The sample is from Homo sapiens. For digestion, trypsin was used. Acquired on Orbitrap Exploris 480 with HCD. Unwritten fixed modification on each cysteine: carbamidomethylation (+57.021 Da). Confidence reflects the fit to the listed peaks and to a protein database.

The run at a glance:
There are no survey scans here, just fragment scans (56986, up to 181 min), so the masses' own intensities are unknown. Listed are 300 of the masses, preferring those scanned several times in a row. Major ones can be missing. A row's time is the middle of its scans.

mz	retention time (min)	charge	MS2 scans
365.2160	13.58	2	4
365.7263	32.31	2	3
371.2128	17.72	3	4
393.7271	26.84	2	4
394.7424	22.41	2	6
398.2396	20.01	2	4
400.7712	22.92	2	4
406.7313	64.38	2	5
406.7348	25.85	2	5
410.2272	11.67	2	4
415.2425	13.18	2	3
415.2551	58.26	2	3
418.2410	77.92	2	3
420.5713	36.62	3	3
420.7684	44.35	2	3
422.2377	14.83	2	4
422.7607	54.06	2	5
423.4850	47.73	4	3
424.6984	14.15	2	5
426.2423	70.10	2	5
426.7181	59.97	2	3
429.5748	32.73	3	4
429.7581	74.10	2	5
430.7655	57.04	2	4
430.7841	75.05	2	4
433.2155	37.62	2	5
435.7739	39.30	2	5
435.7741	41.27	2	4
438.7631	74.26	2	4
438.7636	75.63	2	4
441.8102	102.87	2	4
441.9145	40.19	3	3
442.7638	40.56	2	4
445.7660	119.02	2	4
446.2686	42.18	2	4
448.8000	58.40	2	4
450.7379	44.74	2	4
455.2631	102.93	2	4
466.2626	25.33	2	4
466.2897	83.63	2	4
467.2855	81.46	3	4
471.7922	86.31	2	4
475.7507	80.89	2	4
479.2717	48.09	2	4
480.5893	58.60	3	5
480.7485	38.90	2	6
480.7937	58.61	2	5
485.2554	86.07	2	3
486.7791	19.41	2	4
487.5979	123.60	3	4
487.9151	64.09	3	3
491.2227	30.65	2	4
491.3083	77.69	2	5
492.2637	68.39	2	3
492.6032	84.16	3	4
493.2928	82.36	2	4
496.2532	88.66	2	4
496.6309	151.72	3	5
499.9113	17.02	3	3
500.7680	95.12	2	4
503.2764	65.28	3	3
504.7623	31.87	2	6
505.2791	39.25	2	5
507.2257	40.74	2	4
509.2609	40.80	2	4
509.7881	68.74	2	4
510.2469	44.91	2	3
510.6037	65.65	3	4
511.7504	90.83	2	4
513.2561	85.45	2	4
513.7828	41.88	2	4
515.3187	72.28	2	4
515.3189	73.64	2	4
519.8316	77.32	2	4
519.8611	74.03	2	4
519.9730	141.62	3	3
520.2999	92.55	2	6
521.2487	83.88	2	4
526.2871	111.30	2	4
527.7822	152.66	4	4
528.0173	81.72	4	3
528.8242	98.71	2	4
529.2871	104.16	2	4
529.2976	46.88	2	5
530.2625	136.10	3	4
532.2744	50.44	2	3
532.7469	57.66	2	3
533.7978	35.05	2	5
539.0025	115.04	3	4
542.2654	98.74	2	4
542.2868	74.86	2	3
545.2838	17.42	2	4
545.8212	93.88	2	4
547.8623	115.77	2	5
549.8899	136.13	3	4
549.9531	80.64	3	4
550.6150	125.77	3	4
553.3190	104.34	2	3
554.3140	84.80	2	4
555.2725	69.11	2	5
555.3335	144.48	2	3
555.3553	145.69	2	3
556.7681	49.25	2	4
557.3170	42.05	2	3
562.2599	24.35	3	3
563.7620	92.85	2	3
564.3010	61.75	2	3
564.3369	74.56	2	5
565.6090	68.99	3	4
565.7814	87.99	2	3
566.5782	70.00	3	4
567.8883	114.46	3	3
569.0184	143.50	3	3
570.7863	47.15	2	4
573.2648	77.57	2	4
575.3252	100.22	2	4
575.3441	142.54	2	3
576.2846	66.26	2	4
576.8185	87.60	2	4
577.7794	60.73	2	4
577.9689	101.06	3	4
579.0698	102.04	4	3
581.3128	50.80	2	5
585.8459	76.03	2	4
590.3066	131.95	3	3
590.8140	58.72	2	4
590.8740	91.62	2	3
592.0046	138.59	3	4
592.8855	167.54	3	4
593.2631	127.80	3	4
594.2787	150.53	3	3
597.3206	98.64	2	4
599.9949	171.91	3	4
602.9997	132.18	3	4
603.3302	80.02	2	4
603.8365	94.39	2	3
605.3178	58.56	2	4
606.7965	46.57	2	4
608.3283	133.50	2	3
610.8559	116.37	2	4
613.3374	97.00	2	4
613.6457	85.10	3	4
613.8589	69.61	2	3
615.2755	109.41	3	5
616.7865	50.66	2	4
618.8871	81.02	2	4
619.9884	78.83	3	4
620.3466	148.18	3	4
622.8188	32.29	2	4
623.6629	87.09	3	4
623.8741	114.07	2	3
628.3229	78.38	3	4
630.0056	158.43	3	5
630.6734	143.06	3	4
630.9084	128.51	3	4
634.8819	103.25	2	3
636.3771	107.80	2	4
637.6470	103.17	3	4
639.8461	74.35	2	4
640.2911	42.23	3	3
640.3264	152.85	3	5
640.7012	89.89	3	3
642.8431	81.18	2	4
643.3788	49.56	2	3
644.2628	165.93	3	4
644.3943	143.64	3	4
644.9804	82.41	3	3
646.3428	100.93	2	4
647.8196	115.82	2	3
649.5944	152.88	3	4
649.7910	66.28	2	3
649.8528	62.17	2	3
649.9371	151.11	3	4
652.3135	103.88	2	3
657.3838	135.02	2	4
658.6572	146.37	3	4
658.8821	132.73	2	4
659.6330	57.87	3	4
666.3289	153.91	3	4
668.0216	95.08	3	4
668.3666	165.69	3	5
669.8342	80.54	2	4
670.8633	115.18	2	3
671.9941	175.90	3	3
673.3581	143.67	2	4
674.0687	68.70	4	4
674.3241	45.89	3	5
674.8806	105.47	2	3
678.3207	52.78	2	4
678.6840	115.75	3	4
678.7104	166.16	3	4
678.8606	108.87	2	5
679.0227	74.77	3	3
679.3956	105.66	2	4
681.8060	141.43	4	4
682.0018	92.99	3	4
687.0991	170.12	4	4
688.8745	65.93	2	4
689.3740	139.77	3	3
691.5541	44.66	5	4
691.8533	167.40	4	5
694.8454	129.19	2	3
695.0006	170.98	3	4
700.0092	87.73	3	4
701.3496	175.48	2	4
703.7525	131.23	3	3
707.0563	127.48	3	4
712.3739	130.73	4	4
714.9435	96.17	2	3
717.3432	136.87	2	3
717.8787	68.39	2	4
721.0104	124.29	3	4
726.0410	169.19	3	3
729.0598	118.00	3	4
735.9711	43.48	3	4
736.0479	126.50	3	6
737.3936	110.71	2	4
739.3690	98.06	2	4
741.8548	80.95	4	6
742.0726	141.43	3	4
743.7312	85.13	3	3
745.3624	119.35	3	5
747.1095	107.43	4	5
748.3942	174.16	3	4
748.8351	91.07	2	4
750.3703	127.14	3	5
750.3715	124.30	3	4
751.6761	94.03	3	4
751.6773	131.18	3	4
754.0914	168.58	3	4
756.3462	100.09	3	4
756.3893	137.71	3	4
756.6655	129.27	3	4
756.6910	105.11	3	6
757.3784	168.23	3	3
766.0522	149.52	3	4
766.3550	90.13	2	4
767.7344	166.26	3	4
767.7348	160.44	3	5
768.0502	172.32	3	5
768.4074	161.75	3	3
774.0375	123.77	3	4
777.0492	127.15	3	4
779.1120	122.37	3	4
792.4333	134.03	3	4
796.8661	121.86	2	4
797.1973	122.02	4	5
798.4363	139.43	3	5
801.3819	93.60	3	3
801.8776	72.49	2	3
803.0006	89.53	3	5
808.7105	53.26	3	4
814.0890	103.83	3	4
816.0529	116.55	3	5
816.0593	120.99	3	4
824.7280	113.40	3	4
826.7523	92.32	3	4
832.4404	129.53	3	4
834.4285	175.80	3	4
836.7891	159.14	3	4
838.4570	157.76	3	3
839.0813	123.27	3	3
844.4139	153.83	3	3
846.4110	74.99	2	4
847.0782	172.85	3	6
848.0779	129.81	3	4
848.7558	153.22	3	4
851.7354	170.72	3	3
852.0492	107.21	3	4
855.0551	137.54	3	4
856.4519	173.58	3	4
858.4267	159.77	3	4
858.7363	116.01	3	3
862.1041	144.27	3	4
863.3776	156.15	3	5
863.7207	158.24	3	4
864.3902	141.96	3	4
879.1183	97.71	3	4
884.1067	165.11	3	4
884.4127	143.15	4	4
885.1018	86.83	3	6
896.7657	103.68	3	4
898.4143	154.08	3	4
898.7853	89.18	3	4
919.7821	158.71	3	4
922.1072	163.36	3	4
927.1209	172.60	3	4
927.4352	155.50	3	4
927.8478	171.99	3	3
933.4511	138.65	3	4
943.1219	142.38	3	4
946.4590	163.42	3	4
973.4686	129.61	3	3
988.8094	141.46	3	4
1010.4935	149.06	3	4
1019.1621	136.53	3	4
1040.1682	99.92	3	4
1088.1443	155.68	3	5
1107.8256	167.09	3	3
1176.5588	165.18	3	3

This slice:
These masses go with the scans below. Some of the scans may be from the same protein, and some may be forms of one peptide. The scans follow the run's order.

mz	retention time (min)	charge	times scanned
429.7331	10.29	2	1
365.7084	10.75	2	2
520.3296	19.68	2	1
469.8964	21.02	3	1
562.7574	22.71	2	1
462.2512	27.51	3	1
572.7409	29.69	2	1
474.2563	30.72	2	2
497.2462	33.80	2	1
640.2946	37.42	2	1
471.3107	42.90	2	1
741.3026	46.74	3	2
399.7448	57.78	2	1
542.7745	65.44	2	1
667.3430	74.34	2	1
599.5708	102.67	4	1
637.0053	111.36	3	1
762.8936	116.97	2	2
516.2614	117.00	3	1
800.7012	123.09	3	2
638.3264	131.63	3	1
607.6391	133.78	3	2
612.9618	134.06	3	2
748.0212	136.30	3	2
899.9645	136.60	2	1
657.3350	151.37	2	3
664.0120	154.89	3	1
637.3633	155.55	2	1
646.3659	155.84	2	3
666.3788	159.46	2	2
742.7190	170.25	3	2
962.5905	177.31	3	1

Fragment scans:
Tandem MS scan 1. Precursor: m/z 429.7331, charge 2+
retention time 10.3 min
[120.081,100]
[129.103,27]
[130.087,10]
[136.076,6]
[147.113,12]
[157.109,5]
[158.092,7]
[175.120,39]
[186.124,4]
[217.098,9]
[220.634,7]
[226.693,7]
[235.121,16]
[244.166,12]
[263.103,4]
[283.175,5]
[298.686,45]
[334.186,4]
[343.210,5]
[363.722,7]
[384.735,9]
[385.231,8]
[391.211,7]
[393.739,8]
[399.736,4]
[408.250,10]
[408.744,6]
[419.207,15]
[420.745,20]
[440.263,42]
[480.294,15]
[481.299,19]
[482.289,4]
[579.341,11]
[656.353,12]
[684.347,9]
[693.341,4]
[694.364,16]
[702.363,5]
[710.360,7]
Ions assigned: 120.081: imm. F, 157.109: y1-H2O, 158.092: y1-NH3, 175.120: y1, 220.634: y4++, 263.103: b2, 298.686: y5++, 343.210: y3, 391.211: a3, 419.207: b3, 440.263: y4, 579.341: y5-NH3, 656.353: a6, 684.347: b6, 694.364: y6-NH3
Sequences that fit:
1. FDRPPAR [weak]

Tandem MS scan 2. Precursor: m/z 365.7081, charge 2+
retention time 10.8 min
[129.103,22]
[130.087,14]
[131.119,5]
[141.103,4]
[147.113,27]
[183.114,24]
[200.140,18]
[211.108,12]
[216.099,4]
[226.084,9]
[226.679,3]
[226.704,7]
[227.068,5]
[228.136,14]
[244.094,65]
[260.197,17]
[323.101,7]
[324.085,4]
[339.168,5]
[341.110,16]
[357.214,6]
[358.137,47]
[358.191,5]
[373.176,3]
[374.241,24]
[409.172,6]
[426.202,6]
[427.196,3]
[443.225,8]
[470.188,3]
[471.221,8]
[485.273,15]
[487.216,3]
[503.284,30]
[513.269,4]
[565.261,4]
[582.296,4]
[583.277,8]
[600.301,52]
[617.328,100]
Ions assigned: -
Sequences that fit: unidentified

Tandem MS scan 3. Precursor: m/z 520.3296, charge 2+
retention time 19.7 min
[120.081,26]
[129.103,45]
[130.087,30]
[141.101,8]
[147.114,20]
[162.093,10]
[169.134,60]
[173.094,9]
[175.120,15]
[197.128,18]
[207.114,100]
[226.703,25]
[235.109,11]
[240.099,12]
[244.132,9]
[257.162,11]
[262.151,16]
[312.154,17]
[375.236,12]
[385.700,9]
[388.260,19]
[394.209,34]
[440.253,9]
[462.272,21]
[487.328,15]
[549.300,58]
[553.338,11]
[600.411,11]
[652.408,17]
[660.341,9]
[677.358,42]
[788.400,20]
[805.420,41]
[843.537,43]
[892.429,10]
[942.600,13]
Ions assigned: 129.103: y1-H2O, 130.087: y1-NH3, 147.114: y1, 169.134: a2, 197.128: b2, 257.162: y2-H2O, 312.154: b3, 388.260: y3, 440.253: b4, 487.328: y4, 553.338: b5, 600.411: y5, 652.408: b6, 843.537: y7, 942.600: y8
Sequences that fit:
1. PVDKIVLQK [very strong]

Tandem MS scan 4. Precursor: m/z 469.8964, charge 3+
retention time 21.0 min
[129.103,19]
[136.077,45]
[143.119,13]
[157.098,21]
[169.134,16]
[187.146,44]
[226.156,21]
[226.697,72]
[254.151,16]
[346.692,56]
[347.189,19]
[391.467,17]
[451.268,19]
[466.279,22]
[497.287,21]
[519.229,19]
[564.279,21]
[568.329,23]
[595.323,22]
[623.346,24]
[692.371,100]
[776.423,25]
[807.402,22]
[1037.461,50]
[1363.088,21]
Ions assigned: 129.103: a2, 136.077: imm. Y, 157.098: b2, 346.692: y5++, 466.279: y3, 519.229: y8++, 595.323: y4, 692.371: y5, 807.402: y6, 1037.461: y8
Sequences that fit:
1. VGTIDDDPEYRK [very strong]

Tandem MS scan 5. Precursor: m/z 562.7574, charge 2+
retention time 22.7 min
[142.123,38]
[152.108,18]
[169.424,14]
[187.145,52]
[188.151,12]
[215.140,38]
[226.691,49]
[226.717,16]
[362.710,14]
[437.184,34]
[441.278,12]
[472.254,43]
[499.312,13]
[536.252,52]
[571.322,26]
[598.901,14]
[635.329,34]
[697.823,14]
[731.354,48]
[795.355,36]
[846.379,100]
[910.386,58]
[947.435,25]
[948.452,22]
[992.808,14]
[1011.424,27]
Ions assigned: 187.145: a2, 215.140: b2, 437.184: y3, 472.254: y4-CH4SO, 536.252: y4, 571.322: y5-CH4SO, 635.329: y5, 731.354: y6-CH4SO, 795.355: y6, 846.379: y7-CH4SO, 910.386: y7, 947.435: y8-CH4SO, 1011.424: y8
Sequences that fit:
1. LTDCVVM(ox)RD [very strong]

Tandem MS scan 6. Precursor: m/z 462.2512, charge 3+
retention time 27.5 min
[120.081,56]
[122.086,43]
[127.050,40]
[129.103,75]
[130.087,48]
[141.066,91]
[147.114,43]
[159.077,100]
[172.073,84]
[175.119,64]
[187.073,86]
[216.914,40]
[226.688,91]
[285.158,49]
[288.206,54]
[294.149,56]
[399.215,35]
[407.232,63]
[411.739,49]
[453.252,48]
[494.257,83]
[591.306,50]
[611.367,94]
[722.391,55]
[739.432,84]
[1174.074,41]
Ions assigned: 172.073: b2, 175.119: y1, 285.158: b3, 288.206: y2, 494.257: y8++, 611.367: y5, 722.391: y6-NH3, 739.432: y6
Sequences that fit:
1. NGLITM(ox)QSHVIR [very strong]

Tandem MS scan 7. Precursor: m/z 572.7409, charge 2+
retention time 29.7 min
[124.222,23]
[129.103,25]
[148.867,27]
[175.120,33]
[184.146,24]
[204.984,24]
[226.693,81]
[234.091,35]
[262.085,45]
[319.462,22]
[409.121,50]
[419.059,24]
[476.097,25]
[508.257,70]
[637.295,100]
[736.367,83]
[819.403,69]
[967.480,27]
Ions assigned: 175.120: y1, 234.091: a2, 262.085: b2, 409.121: b3, 508.257: y4, 637.295: y5, 736.367: y6, 819.403: y7-CH4SO
Sequences that fit:
1. CTM(ox)VEAFDR [very strong]

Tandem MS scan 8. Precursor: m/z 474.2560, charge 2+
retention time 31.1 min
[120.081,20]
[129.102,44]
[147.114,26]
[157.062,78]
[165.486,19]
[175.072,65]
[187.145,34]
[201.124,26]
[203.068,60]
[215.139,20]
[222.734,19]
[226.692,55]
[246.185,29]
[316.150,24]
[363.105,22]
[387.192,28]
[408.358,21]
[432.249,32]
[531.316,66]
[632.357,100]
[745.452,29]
Ions assigned: 129.102: y1-H2O, 147.114: y1, 175.072: a2, 187.145: int LT-CO, 201.124: int TV, 203.068: b2, 215.139: int LT, 246.185: y2, 316.150: b3, 387.192: int TVDA, 432.249: y4, 531.316: y5, 745.452: y7
Sequences that fit:
1. SDLTVDAVK [very strong]

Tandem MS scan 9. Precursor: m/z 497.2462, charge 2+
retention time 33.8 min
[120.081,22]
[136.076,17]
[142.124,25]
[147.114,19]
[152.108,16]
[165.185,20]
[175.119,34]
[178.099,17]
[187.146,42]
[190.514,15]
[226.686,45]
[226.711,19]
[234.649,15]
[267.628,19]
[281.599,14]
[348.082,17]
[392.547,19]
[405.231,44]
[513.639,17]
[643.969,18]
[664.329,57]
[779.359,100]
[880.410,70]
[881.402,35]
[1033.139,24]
Compared with scan 5, the neutral mass is about 131.02 Da lighter. Moved by the same mass: scan 5's y4 to 405.231 (y3 here), y6 to 664.329 (y5 here), y7 to 779.359 (y6 here), y8 to 880.410 (y7 here).
Ions assigned: 175.119: y1, 187.146: a2, 405.231: y3, 664.329: y5, 779.359: y6, 880.410: y7
Sequences that fit:
1. LTDCVVMR [very strong]

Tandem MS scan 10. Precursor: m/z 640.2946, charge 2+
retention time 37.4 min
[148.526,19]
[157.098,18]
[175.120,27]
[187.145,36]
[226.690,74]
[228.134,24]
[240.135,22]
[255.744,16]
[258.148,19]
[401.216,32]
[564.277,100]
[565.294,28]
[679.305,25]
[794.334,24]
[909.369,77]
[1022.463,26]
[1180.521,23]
Against scan 4, the neutral mass is about 128.09 Da lighter. The peaks in common include scan 4's b2. Moved by the same mass: that scan's y5 to 564.277 (y4 here), y6 to 679.305 (y5 here), y8 to 909.369 (y7 here).
Ions assigned: 157.098: b2, 175.120: y1, 240.135: b3-H2O, 258.148: b3, 564.277: y4, 679.305: y5, 794.334: y6, 909.369: y7, 1022.463: y8, 1180.521: y10
Sequences that fit:
1. VGTIDDDPEYR [very strong]

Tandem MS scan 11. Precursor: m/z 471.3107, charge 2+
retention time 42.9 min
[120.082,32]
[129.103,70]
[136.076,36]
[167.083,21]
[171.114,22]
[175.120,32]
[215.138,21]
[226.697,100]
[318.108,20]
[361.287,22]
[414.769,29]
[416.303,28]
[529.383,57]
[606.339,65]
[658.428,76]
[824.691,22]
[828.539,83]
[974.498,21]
Ions assigned: 171.114: b2, 175.120: y1, 414.769: y7++, 416.303: y3, 529.383: y4, 658.428: y5, 828.539: y7
Sequences that fit:
1. IGIEIIKR [strong]

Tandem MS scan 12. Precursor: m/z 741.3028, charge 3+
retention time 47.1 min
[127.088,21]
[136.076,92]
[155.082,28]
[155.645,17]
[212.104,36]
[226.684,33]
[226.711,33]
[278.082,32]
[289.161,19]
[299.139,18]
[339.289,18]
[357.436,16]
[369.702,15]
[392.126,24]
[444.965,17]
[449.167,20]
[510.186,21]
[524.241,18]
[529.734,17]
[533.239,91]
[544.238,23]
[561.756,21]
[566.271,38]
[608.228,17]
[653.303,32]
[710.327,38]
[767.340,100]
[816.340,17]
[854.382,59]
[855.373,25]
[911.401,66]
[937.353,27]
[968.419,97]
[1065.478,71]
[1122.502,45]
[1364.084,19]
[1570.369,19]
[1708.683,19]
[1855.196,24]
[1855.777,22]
Ions assigned: 127.088: int GP-CO, 136.076: imm. Y, 155.082: int GP, 212.104: int GGP, 278.082: b2, 289.161: y3, 299.139: int PGGS, 392.126: b4, 524.241: y13-H2O++, 533.239: y13++, 561.756: y14++, 566.271: y6, 653.303: y7, 710.327: y8, 767.340: y9, 854.382: y10, 911.401: y11, 937.353: b10, 968.419: y12, 1065.478: y13, 1122.502: y14
Sequences that fit:
1. NM(diox)GGPYGGGNYGPGGSGGSGGYGGR [strong]

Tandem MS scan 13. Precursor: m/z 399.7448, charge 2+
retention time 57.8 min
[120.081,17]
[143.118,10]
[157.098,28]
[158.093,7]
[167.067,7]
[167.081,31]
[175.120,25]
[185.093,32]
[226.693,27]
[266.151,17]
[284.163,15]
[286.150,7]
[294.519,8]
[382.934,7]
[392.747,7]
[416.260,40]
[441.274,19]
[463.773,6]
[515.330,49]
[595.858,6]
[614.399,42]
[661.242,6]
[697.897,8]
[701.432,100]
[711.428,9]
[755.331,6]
Ions assigned: 157.098: a2, 158.093: y1-NH3, 167.081: b2-H2O, 175.120: y1, 185.093: b2, 266.151: b3-H2O, 284.163: b3, 515.330: y5, 614.399: y6
Sequences that fit:
1. (ac)-AAVAVAVR [weak]
2. PSPKITR [very weak]

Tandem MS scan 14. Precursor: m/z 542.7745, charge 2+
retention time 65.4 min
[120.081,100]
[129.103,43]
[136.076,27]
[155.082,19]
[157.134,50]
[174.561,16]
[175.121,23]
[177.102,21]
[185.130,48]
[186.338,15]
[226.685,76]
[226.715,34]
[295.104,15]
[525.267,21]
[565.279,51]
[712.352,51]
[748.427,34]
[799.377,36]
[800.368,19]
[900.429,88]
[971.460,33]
Ions assigned: 120.081: imm. F, 157.134: a2, 175.121: y1, 185.130: b2, 565.279: y4, 712.352: y5, 799.377: y6, 900.429: y7, 971.460: y8
Sequences that fit:
1. LATSFFNER [very strong]

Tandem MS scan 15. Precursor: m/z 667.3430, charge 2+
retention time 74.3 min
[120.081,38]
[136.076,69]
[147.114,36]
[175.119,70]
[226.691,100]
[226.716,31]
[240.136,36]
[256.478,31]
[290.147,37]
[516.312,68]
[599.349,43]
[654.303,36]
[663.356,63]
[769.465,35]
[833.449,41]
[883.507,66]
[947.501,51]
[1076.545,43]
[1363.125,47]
Ions assigned: 175.119: y1, 240.136: b3-H2O, 290.147: y2, 516.312: y4, 599.349: y5-CH4SO, 663.356: y5, 769.465: y7-CH4SO, 883.507: y8-CH4SO, 947.501: y8, 1076.545: y9
Sequences that fit:
1. VGTENGLM(ox)LLDR [very strong]

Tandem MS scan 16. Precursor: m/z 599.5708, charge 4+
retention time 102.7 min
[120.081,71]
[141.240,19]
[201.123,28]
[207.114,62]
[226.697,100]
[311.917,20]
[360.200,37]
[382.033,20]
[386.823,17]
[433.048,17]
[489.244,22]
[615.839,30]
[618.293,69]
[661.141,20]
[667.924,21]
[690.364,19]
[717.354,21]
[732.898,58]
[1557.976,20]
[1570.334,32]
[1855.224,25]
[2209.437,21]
Ions assigned: 120.081: imm. F, 201.123: int TV, 207.114: a2, 360.200: y3, 489.244: y4, 717.354: y6, 732.898: b13++
Sequences that fit:
1. SFADLQHKPLLVDLTVEEGQR [strong]

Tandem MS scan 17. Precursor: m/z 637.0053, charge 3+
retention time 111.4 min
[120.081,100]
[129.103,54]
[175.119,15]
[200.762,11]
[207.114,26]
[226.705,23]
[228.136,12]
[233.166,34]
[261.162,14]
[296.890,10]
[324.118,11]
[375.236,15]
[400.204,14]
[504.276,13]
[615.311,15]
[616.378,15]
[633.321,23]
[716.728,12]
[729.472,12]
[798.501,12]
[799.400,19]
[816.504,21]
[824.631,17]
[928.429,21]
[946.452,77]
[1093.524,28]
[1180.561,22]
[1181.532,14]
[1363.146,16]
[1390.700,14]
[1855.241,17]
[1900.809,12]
Ions assigned: 120.081: imm. F, 175.119: y1, 228.136: int IGG, 233.166: int LF-CO, 261.162: int LF, 375.236: y3, 400.204: y7-H2O++, 504.276: y4, 615.311: y5-H2O, 616.378: b6, 633.321: y5, 729.472: b7, 798.501: b8-H2O, 799.400: y7-H2O, 816.504: b8, 928.429: y8-H2O, 946.452: y8, 1093.524: y9, 1180.561: y10
Sequences that fit:
1. KLFIGGLSFET(-h2o)TEESLR [weak]
2. KLFIGGLSFETT(-h2o)EESLR [weak]
3. KLFIGGLSFE(-h2o)TTEESLR [very weak]

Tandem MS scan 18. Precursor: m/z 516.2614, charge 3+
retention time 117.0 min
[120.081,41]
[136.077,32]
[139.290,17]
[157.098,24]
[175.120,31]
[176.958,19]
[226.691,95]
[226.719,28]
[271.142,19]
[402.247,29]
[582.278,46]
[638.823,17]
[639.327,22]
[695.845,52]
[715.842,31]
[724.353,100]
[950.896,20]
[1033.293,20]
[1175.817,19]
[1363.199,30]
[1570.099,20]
Ions assigned: 120.081: imm. F, 157.098: b2, 175.120: y1, 271.142: b3, 582.278: y10++, 638.823: y11++, 639.327: y11++ isotope, 695.845: y12++, 715.842: y13-NH3++, 724.353: y13++
Sequences that fit:
1. VGNLGLATSFFNER + a sodium ion in place of a proton (+21.982 Da) (site open) [weak]

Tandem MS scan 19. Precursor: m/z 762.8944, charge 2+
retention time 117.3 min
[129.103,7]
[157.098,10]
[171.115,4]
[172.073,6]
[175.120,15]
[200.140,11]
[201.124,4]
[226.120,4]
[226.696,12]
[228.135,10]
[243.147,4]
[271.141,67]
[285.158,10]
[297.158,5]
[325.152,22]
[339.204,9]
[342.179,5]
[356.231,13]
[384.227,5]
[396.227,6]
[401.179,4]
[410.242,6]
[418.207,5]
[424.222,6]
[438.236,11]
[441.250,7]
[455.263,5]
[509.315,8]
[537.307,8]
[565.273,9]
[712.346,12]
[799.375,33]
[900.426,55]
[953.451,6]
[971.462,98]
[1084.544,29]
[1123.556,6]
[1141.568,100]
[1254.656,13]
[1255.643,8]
Relative to scan 14, the neutral mass is about 440.24 Da heavier. Shared peaks include scan 14's y1, y4, y5, y6, y7 and y8.
Ions assigned: 129.103: a2, 157.098: b2, 171.115: int LG, 172.073: int GN, 175.120: y1, 200.140: int NL-CO, 228.135: int NL, 243.147: a3, 271.141: b3, 285.158: int GNL, 342.179: int GNLG, 356.231: a4, 384.227: b4, 401.179: y3-NH3, 418.207: y3, 424.222: b5-NH3, 441.250: b5, 537.307: b6-NH3, 565.273: y4, 712.346: y5, 799.375: y6, 900.426: y7, 953.451: y8-H2O, 971.462: y8, 1084.544: y9, 1123.556: y10-H2O, 1141.568: y10, 1254.656: y11
Sequences that fit:
1. VGNLGLATSFFNER [very strong]

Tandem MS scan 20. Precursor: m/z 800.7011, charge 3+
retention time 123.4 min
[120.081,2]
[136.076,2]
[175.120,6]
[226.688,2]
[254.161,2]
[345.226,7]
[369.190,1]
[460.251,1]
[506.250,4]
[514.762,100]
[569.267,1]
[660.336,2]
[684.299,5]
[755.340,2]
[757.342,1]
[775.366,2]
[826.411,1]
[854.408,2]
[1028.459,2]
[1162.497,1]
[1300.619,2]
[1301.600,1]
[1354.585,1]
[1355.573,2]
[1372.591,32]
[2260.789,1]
Ions assigned: 120.081: imm. F, 175.120: y1, 254.161: int PR, 345.226: y3, 369.190: int DPR, 460.251: y4, 506.250: y9-NH3++, 514.762: y9++, 569.267: int PRDAE, 660.336: y6, 684.299: int PRDAED, 775.366: y7, 1354.585: b12-H2O, 1355.573: b12-NH3, 1372.591: b12
Sequences that fit:
1. NPPGFAFVEFEDPRDAEDAVR plus a sodium ion in place of a proton (+21.982 Da), site not determined [weak]

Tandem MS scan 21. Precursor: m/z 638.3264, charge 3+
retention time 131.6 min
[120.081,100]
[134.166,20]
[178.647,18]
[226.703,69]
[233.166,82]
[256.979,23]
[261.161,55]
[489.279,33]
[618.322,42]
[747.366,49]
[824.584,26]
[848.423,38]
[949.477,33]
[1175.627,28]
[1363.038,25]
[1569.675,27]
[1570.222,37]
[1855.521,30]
Ions assigned: 120.081: imm. F, 233.166: a2, 261.161: b2, 489.279: y4, 618.322: y5, 747.366: y6, 848.423: y7
Sequences that fit:
1. LFIGGLSFETTEESLRN [strong]

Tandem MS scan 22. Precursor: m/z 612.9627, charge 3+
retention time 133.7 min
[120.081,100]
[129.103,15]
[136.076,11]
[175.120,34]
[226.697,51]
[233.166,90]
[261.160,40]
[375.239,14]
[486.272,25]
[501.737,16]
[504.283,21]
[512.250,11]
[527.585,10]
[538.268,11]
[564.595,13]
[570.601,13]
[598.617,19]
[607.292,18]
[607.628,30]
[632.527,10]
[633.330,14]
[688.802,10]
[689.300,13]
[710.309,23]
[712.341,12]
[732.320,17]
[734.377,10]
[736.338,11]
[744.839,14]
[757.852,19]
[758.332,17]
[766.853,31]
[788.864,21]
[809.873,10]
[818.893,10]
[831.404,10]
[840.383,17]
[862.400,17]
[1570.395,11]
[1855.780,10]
Ions assigned: 120.081: imm. F, 175.120: y1, 233.166: a2, 261.160: b2, 375.239: y3, 486.272: y4-H2O, 504.283: y4, 607.292: parent-NH3+++, 607.628: parent-NH3+++ isotope, 633.330: y5, 732.320: y13++, 734.377: y6, 788.864: y14++, 862.400: y15++
Sequences that fit:
1. LFIGGLSFETTEESLR and a potassium ion in place of a proton (+37.956 Da), position not fixed by the fragments [strong]

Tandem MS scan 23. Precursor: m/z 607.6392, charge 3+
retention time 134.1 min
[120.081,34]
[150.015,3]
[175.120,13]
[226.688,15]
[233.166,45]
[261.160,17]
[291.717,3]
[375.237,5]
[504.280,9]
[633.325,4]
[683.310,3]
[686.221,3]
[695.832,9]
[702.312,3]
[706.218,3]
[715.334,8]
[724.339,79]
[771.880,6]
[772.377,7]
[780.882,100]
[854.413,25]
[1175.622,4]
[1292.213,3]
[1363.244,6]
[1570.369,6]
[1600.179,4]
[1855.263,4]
Against scan 22, this peptide measures about 15.97 Da lighter. Recurring here: scan 22's b2, y1, y3, y4 and y5. Moved by the same mass, divided by the ion's charge: that scan's y13++ to 724.339, y14++ to 780.882, y15++ to 854.413.
Ions assigned: 120.081: imm. F, 175.120: y1, 233.166: a2, 261.160: b2, 375.237: y3, 504.280: y4, 633.325: y5, 695.832: y12++, 715.334: y13-H2O++, 724.339: y13++, 771.880: y14-H2O++, 772.377: y14-NH3++, 780.882: y14++, 854.413: y15++
Sequences that fit:
1. LFIGGLSFETTEESLR, carrying a sodium ion in place of a proton (+21.982 Da) at an undetermined site [strong]

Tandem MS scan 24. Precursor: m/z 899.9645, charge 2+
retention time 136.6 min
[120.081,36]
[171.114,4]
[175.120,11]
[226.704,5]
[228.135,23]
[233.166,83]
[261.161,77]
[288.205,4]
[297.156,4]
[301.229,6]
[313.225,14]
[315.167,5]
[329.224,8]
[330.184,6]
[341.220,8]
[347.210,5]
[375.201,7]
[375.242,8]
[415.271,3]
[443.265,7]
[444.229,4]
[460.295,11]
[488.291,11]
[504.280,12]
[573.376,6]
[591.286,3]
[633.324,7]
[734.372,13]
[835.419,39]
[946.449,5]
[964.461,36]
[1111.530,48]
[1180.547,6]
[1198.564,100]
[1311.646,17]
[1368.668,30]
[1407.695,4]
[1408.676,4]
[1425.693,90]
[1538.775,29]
Relative to scan 23, this peptide measures about 21.98 Da lighter. Shared peaks include that scan's b2, y1, y4 and y5.
Ions assigned: 120.081: imm. F, 171.114: int IG, 175.120: y1, 228.135: int IGG, 233.166: a2, 261.161: b2, 288.205: y2, 315.167: int GGLS, 341.220: int IGGL, 460.295: a5, 488.291: b5, 504.280: y4, 633.324: y5, 734.372: y6, 835.419: y7, 946.449: y8-H2O, 964.461: y8, 1111.530: y9, 1180.547: y10-H2O, 1198.564: y10, 1311.646: y11, 1368.668: y12, 1408.676: y13-NH3, 1425.693: y13, 1538.775: y14
Sequences that fit:
1. LFIGGLSFETTEESLR [very strong]

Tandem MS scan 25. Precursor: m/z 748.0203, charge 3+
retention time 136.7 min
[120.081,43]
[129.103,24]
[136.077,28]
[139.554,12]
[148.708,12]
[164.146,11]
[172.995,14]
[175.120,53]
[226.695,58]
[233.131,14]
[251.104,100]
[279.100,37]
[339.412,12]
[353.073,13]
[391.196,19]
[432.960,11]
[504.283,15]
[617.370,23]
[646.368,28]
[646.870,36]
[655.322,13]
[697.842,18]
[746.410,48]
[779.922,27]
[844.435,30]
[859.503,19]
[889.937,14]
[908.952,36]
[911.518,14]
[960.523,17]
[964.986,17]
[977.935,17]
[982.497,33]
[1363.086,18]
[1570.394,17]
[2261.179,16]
Ions assigned: 120.081: imm. F, 136.077: imm. Y, 175.120: y1, 251.104: a2, 279.100: b2, 391.196: y3, 504.283: y4, 617.370: y5, 746.410: y6, 779.922: y13++, 844.435: y14++, 859.503: y7, 908.952: y15++, 982.497: y16++
Sequences that fit:
1. DYFEEYGKIDTIEIITDR and a sodium ion in place of a proton (+21.982 Da), position not fixed by the fragments [strong]

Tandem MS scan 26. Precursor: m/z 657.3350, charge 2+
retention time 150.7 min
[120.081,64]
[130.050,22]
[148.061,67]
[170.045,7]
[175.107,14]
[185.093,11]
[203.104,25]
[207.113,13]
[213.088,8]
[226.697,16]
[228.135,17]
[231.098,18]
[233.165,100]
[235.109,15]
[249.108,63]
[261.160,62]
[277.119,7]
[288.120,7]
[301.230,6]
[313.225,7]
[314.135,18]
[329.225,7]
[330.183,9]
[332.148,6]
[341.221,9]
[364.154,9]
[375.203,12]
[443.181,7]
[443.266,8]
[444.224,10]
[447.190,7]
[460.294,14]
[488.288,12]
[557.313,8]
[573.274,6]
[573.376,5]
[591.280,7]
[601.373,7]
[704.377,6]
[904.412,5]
Against scan 24, the neutral mass is about 485.26 Da lighter. The peaks in common include that scan's b2 and b5. Moved by the same mass: scan 24's y5 to 148.061 (y1 here), y6 to 249.108 (y2 here).
Ions assigned: 120.081: imm. F, 130.050: y1-H2O, 148.061: y1, 175.107: int TT-CO, 185.093: int TT-H2O, 203.104: int TT, 207.113: int SF-CO, 228.135: int IGG, 231.098: y2-H2O, 233.165: a2, 235.109: int SF, 249.108: y2, 261.160: b2, 277.119: int FE, 332.148: y3-H2O, 341.221: int IGGL, 364.154: int SFE, 375.203: int FIGG, 460.294: a5, 488.288: b5, 573.376: a6, 601.373: b6
Sequences that fit:
1. LFIGGLSFETTE [strong]

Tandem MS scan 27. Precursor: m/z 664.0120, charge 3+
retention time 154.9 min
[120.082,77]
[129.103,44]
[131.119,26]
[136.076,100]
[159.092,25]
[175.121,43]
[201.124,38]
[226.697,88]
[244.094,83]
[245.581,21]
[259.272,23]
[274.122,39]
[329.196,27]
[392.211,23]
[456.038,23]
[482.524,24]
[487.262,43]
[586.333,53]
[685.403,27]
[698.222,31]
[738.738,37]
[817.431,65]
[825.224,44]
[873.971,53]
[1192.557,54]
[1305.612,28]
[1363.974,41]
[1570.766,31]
Ions assigned: 175.121: y1, 244.094: b2, 329.196: y3, 487.262: y5, 586.333: y6, 685.403: y7, 817.431: y16++, 873.971: y17++, 1192.557: b11, 1305.612: b12
Sequences that fit:
1. DQLSVLENGVDIVVGTPGR with a sodium ion in place of a proton (+21.982 Da) (unlocalised) [weak]

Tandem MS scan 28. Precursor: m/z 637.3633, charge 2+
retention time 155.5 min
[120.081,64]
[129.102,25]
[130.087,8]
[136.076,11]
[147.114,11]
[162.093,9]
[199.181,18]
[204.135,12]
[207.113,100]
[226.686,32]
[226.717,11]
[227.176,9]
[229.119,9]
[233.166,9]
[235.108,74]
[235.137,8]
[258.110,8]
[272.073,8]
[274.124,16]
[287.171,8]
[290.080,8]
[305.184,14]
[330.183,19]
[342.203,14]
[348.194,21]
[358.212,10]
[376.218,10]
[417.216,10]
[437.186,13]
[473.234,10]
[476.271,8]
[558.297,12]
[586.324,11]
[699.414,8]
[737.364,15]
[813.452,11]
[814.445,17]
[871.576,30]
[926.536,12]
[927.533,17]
Ions assigned: 120.081: imm. F, 129.102: y1-H2O, 130.087: y1-NH3, 147.114: y1, 199.181: int LL-CO, 204.135: y2, 207.113: a2, 227.176: int LL, 235.108: b2, 287.171: y3-H2O, 305.184: y3, 330.183: b3-H2O, 348.194: b3, 358.212: y4-H2O, 376.218: y4, 473.234: y5-NH3, 558.297: b5, 586.324: y6-NH3, 699.414: y7-NH3, 813.452: y8, 926.536: y9
Sequences that fit:
1. SFLLD(-h2o)LLNATGK [strong]

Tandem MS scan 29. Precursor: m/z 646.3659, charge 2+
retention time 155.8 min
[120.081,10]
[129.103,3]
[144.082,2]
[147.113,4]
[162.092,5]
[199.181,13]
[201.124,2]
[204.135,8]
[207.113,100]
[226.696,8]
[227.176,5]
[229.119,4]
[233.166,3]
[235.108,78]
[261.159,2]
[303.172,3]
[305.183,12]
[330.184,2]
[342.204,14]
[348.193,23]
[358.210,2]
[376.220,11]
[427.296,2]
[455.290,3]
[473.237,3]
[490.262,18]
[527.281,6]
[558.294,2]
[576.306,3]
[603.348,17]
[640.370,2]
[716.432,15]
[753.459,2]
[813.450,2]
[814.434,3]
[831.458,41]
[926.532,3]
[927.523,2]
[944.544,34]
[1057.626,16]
Relative to scan 28, this peptide measures about 18.01 Da heavier. Recurring here: that scan's b2, b3, y1, y2, y3 and y4. Shifted by that mass: scan 28's b5 to 576.306, y8 to 831.458, y9 to 944.544.
Ions assigned: 120.081: imm. F, 129.103: y1-H2O, 147.113: y1, 199.181: int LL-CO, 201.124: int LD-CO, 204.135: y2, 207.113: a2, 227.176: int LL, 229.119: int LD, 233.166: int FL-CO, 235.108: b2, 261.159: int FL, 305.183: y3, 330.184: b3-H2O, 342.204: int LLD, 348.193: b3, 358.210: y4-H2O, 376.220: y4, 455.290: int LLDL, 473.237: y5-NH3, 490.262: y5, 558.294: b5-H2O, 576.306: b5, 603.348: y6, 716.432: y7, 813.450: y8-H2O, 814.434: y8-NH3, 831.458: y8, 926.532: y9-H2O, 927.523: y9-NH3, 944.544: y9, 1057.626: y10
Sequences that fit:
1. SFLLDLLNATGK [very strong]

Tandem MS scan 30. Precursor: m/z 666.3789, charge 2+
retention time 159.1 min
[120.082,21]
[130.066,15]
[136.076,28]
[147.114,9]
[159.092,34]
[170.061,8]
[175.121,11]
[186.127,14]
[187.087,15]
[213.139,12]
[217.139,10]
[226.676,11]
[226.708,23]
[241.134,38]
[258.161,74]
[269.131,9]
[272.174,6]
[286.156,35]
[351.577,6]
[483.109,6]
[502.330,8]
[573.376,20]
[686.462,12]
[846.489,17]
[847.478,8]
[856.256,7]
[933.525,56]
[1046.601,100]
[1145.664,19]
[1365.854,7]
Ions assigned: 159.092: imm. W, 175.121: y1, 258.161: a2, 286.156: b2, 502.330: y4, 573.376: y5, 686.462: y6, 846.489: y7, 933.525: y8, 1046.601: y9, 1145.664: y10
Sequences that fit:
1. WVLSCLATLLR [very strong]

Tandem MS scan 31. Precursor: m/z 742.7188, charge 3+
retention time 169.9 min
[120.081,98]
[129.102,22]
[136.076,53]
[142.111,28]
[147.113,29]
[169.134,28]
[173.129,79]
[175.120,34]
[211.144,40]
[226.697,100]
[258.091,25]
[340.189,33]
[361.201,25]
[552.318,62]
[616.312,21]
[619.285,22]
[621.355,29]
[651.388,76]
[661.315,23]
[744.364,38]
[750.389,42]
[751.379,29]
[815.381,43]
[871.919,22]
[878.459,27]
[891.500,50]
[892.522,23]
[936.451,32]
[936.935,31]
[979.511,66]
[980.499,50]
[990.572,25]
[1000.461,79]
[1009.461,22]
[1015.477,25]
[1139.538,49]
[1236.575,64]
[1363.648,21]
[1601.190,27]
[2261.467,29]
Ions assigned: 120.081: imm. F, 169.134: a2, 175.120: y1, 340.189: int PLE, 361.201: y2, 552.318: int PPFPL, 621.355: y4, 651.388: b6, 750.389: y5, 878.459: y6, 979.511: y7, 990.572: b9, 1139.538: y8
Sequences that fit:
1. VPPFPLPLEPCTQEFLWR [very strong]

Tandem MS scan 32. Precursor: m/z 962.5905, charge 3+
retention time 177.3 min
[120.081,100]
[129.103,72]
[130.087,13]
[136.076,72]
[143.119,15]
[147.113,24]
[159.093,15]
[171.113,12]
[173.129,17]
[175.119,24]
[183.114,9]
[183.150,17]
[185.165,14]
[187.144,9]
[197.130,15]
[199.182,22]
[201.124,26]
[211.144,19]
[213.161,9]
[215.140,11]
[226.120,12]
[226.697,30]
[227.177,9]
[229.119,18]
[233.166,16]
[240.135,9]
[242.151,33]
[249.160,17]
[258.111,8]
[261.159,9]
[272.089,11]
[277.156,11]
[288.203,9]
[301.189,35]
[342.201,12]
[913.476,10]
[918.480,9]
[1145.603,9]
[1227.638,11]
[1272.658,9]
Ions assigned: -
Sequences that fit: no confident match

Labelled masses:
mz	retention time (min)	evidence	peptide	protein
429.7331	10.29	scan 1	FDRPPAR (uncertain)	SRSF7, if the peptide is right
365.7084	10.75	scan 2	no label	-
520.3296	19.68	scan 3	PVDKIVLQK	HNRNPA2B1
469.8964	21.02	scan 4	VGTIDDDPEYRK	UPF3B
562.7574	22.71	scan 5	LTDCVVM(ox)RD	HNRNPA2B1 (or a close relative)
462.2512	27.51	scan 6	NGLITM(ox)QSHVIR	GTF3C1
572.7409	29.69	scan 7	CTM(ox)VEAFDR	GTF3C1
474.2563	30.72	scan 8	SDLTVDAVK	RRP12
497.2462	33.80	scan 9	LTDCVVMR	HNRNPA2B1 (or a close relative)
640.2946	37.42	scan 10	VGTIDDDPEYR	UPF3B
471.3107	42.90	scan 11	IGIEIIKR	HSPD1
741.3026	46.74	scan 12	NM(diox)GGPYGGGNYGPGGSGGSGGYGGR	HNRNPA2B1
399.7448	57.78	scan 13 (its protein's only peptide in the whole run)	(ac)-AAVAVAVR (only a guess)	EIF2B4, if the peptide is right (rests on one peptide)
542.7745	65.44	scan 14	LATSFFNER	DDX3X
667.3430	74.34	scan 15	VGTENGLM(ox)LLDR	TNIK (or a close relative)
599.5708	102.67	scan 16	SFADLQHKPLLVDLTVEEGQR	TNIK
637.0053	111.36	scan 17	KLFIGGLSFET(-h2o)TEESLR (site uncertain)	HNRNPA2B1
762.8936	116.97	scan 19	VGNLGLATSFFNER	DDX3X
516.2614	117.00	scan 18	VGNLGLATSFFNER and a sodium ion in place of a proton (+21.982 Da), position not fixed by the fragments (only a guess)	DDX3X, if the peptide is right
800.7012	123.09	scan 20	NPPGFAFVEFEDPRDAEDAVR + a sodium ion in place of a proton (+21.982 Da) (site open) (only a guess)	SRSF7, if the peptide is right
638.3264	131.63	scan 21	LFIGGLSFETTEESLRN	HNRNPA2B1
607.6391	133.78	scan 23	LFIGGLSFETTEESLR and a sodium ion in place of a proton (+21.982 Da), position not fixed by the fragments	HNRNPA2B1
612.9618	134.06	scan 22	LFIGGLSFETTEESLR, carrying a potassium ion in place of a proton (+37.956 Da) at an undetermined site	HNRNPA2B1
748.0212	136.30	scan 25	DYFEEYGKIDTIEIITDR with a sodium ion in place of a proton (+21.982 Da); the site is not settled	HNRNPA2B1
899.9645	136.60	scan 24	LFIGGLSFETTEESLR	HNRNPA2B1
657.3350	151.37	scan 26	LFIGGLSFETTE	HNRNPA2B1
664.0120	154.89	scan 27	DQLSVLENGVDIVVGTPGR with a sodium ion in place of a proton (+21.982 Da); the site is not settled (only a guess)	DDX1, if the peptide is right
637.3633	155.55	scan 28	SFLLD(-h2o)LLNATGK	DDX3X
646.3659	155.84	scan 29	SFLLDLLNATGK	DDX3X
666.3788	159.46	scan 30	WVLSCLATLLR	RRP12
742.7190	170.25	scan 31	VPPFPLPLEPCTQEFLWR	GTF3C1
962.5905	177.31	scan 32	no label	-

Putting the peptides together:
- Scans 3, 5, 9, 12, 17, 21, 22, 23, 24, 25 and 26: 9 peptides of Heterogeneous nuclear ribonucleoproteins A2/B1 (HNRNPA2B1, P22626). These scans cover residues 22-39, 47-55, 130-147, 165-173 and 326-350 of its 353 residues. 2 of the peptides could also come from a close relative.
- Scans 4 and 10: 2 peptides of Regulator of nonsense transcripts 3B (UPF3B, Q9BZI7). These scans cover residues 151-162 of its 483 residues.
- Scans 6, 7 and 31: 3 peptides of General transcription factor 3C polypeptide 1 (GTF3C1, Q12789). These scans cover residues 32-49, 136-144 and 219-230 of its 2109 residues.
- Scans 8 and 30: 2 peptides of RRP12-like protein (RRP12, Q5JTH9). These scans cover residues 49-57 and 212-222 of its 1297 residues.
- Scans 14, 19, 28 and 29: 3 peptides of ATP-dependent RNA helicase DDX3X (DDX3X, O00571). These scans cover residues 429-440 and 535-548 of its 662 residues. Scan 18 may belong here too.
- Scans 15 and 16: 2 peptides of TRAF2 and NCK-interacting protein kinase (TNIK, Q9UKE5). These scans cover residues 1062-1073 and 1184-1204 of its 1360 residues. 1 of the peptides could also come from a close relative.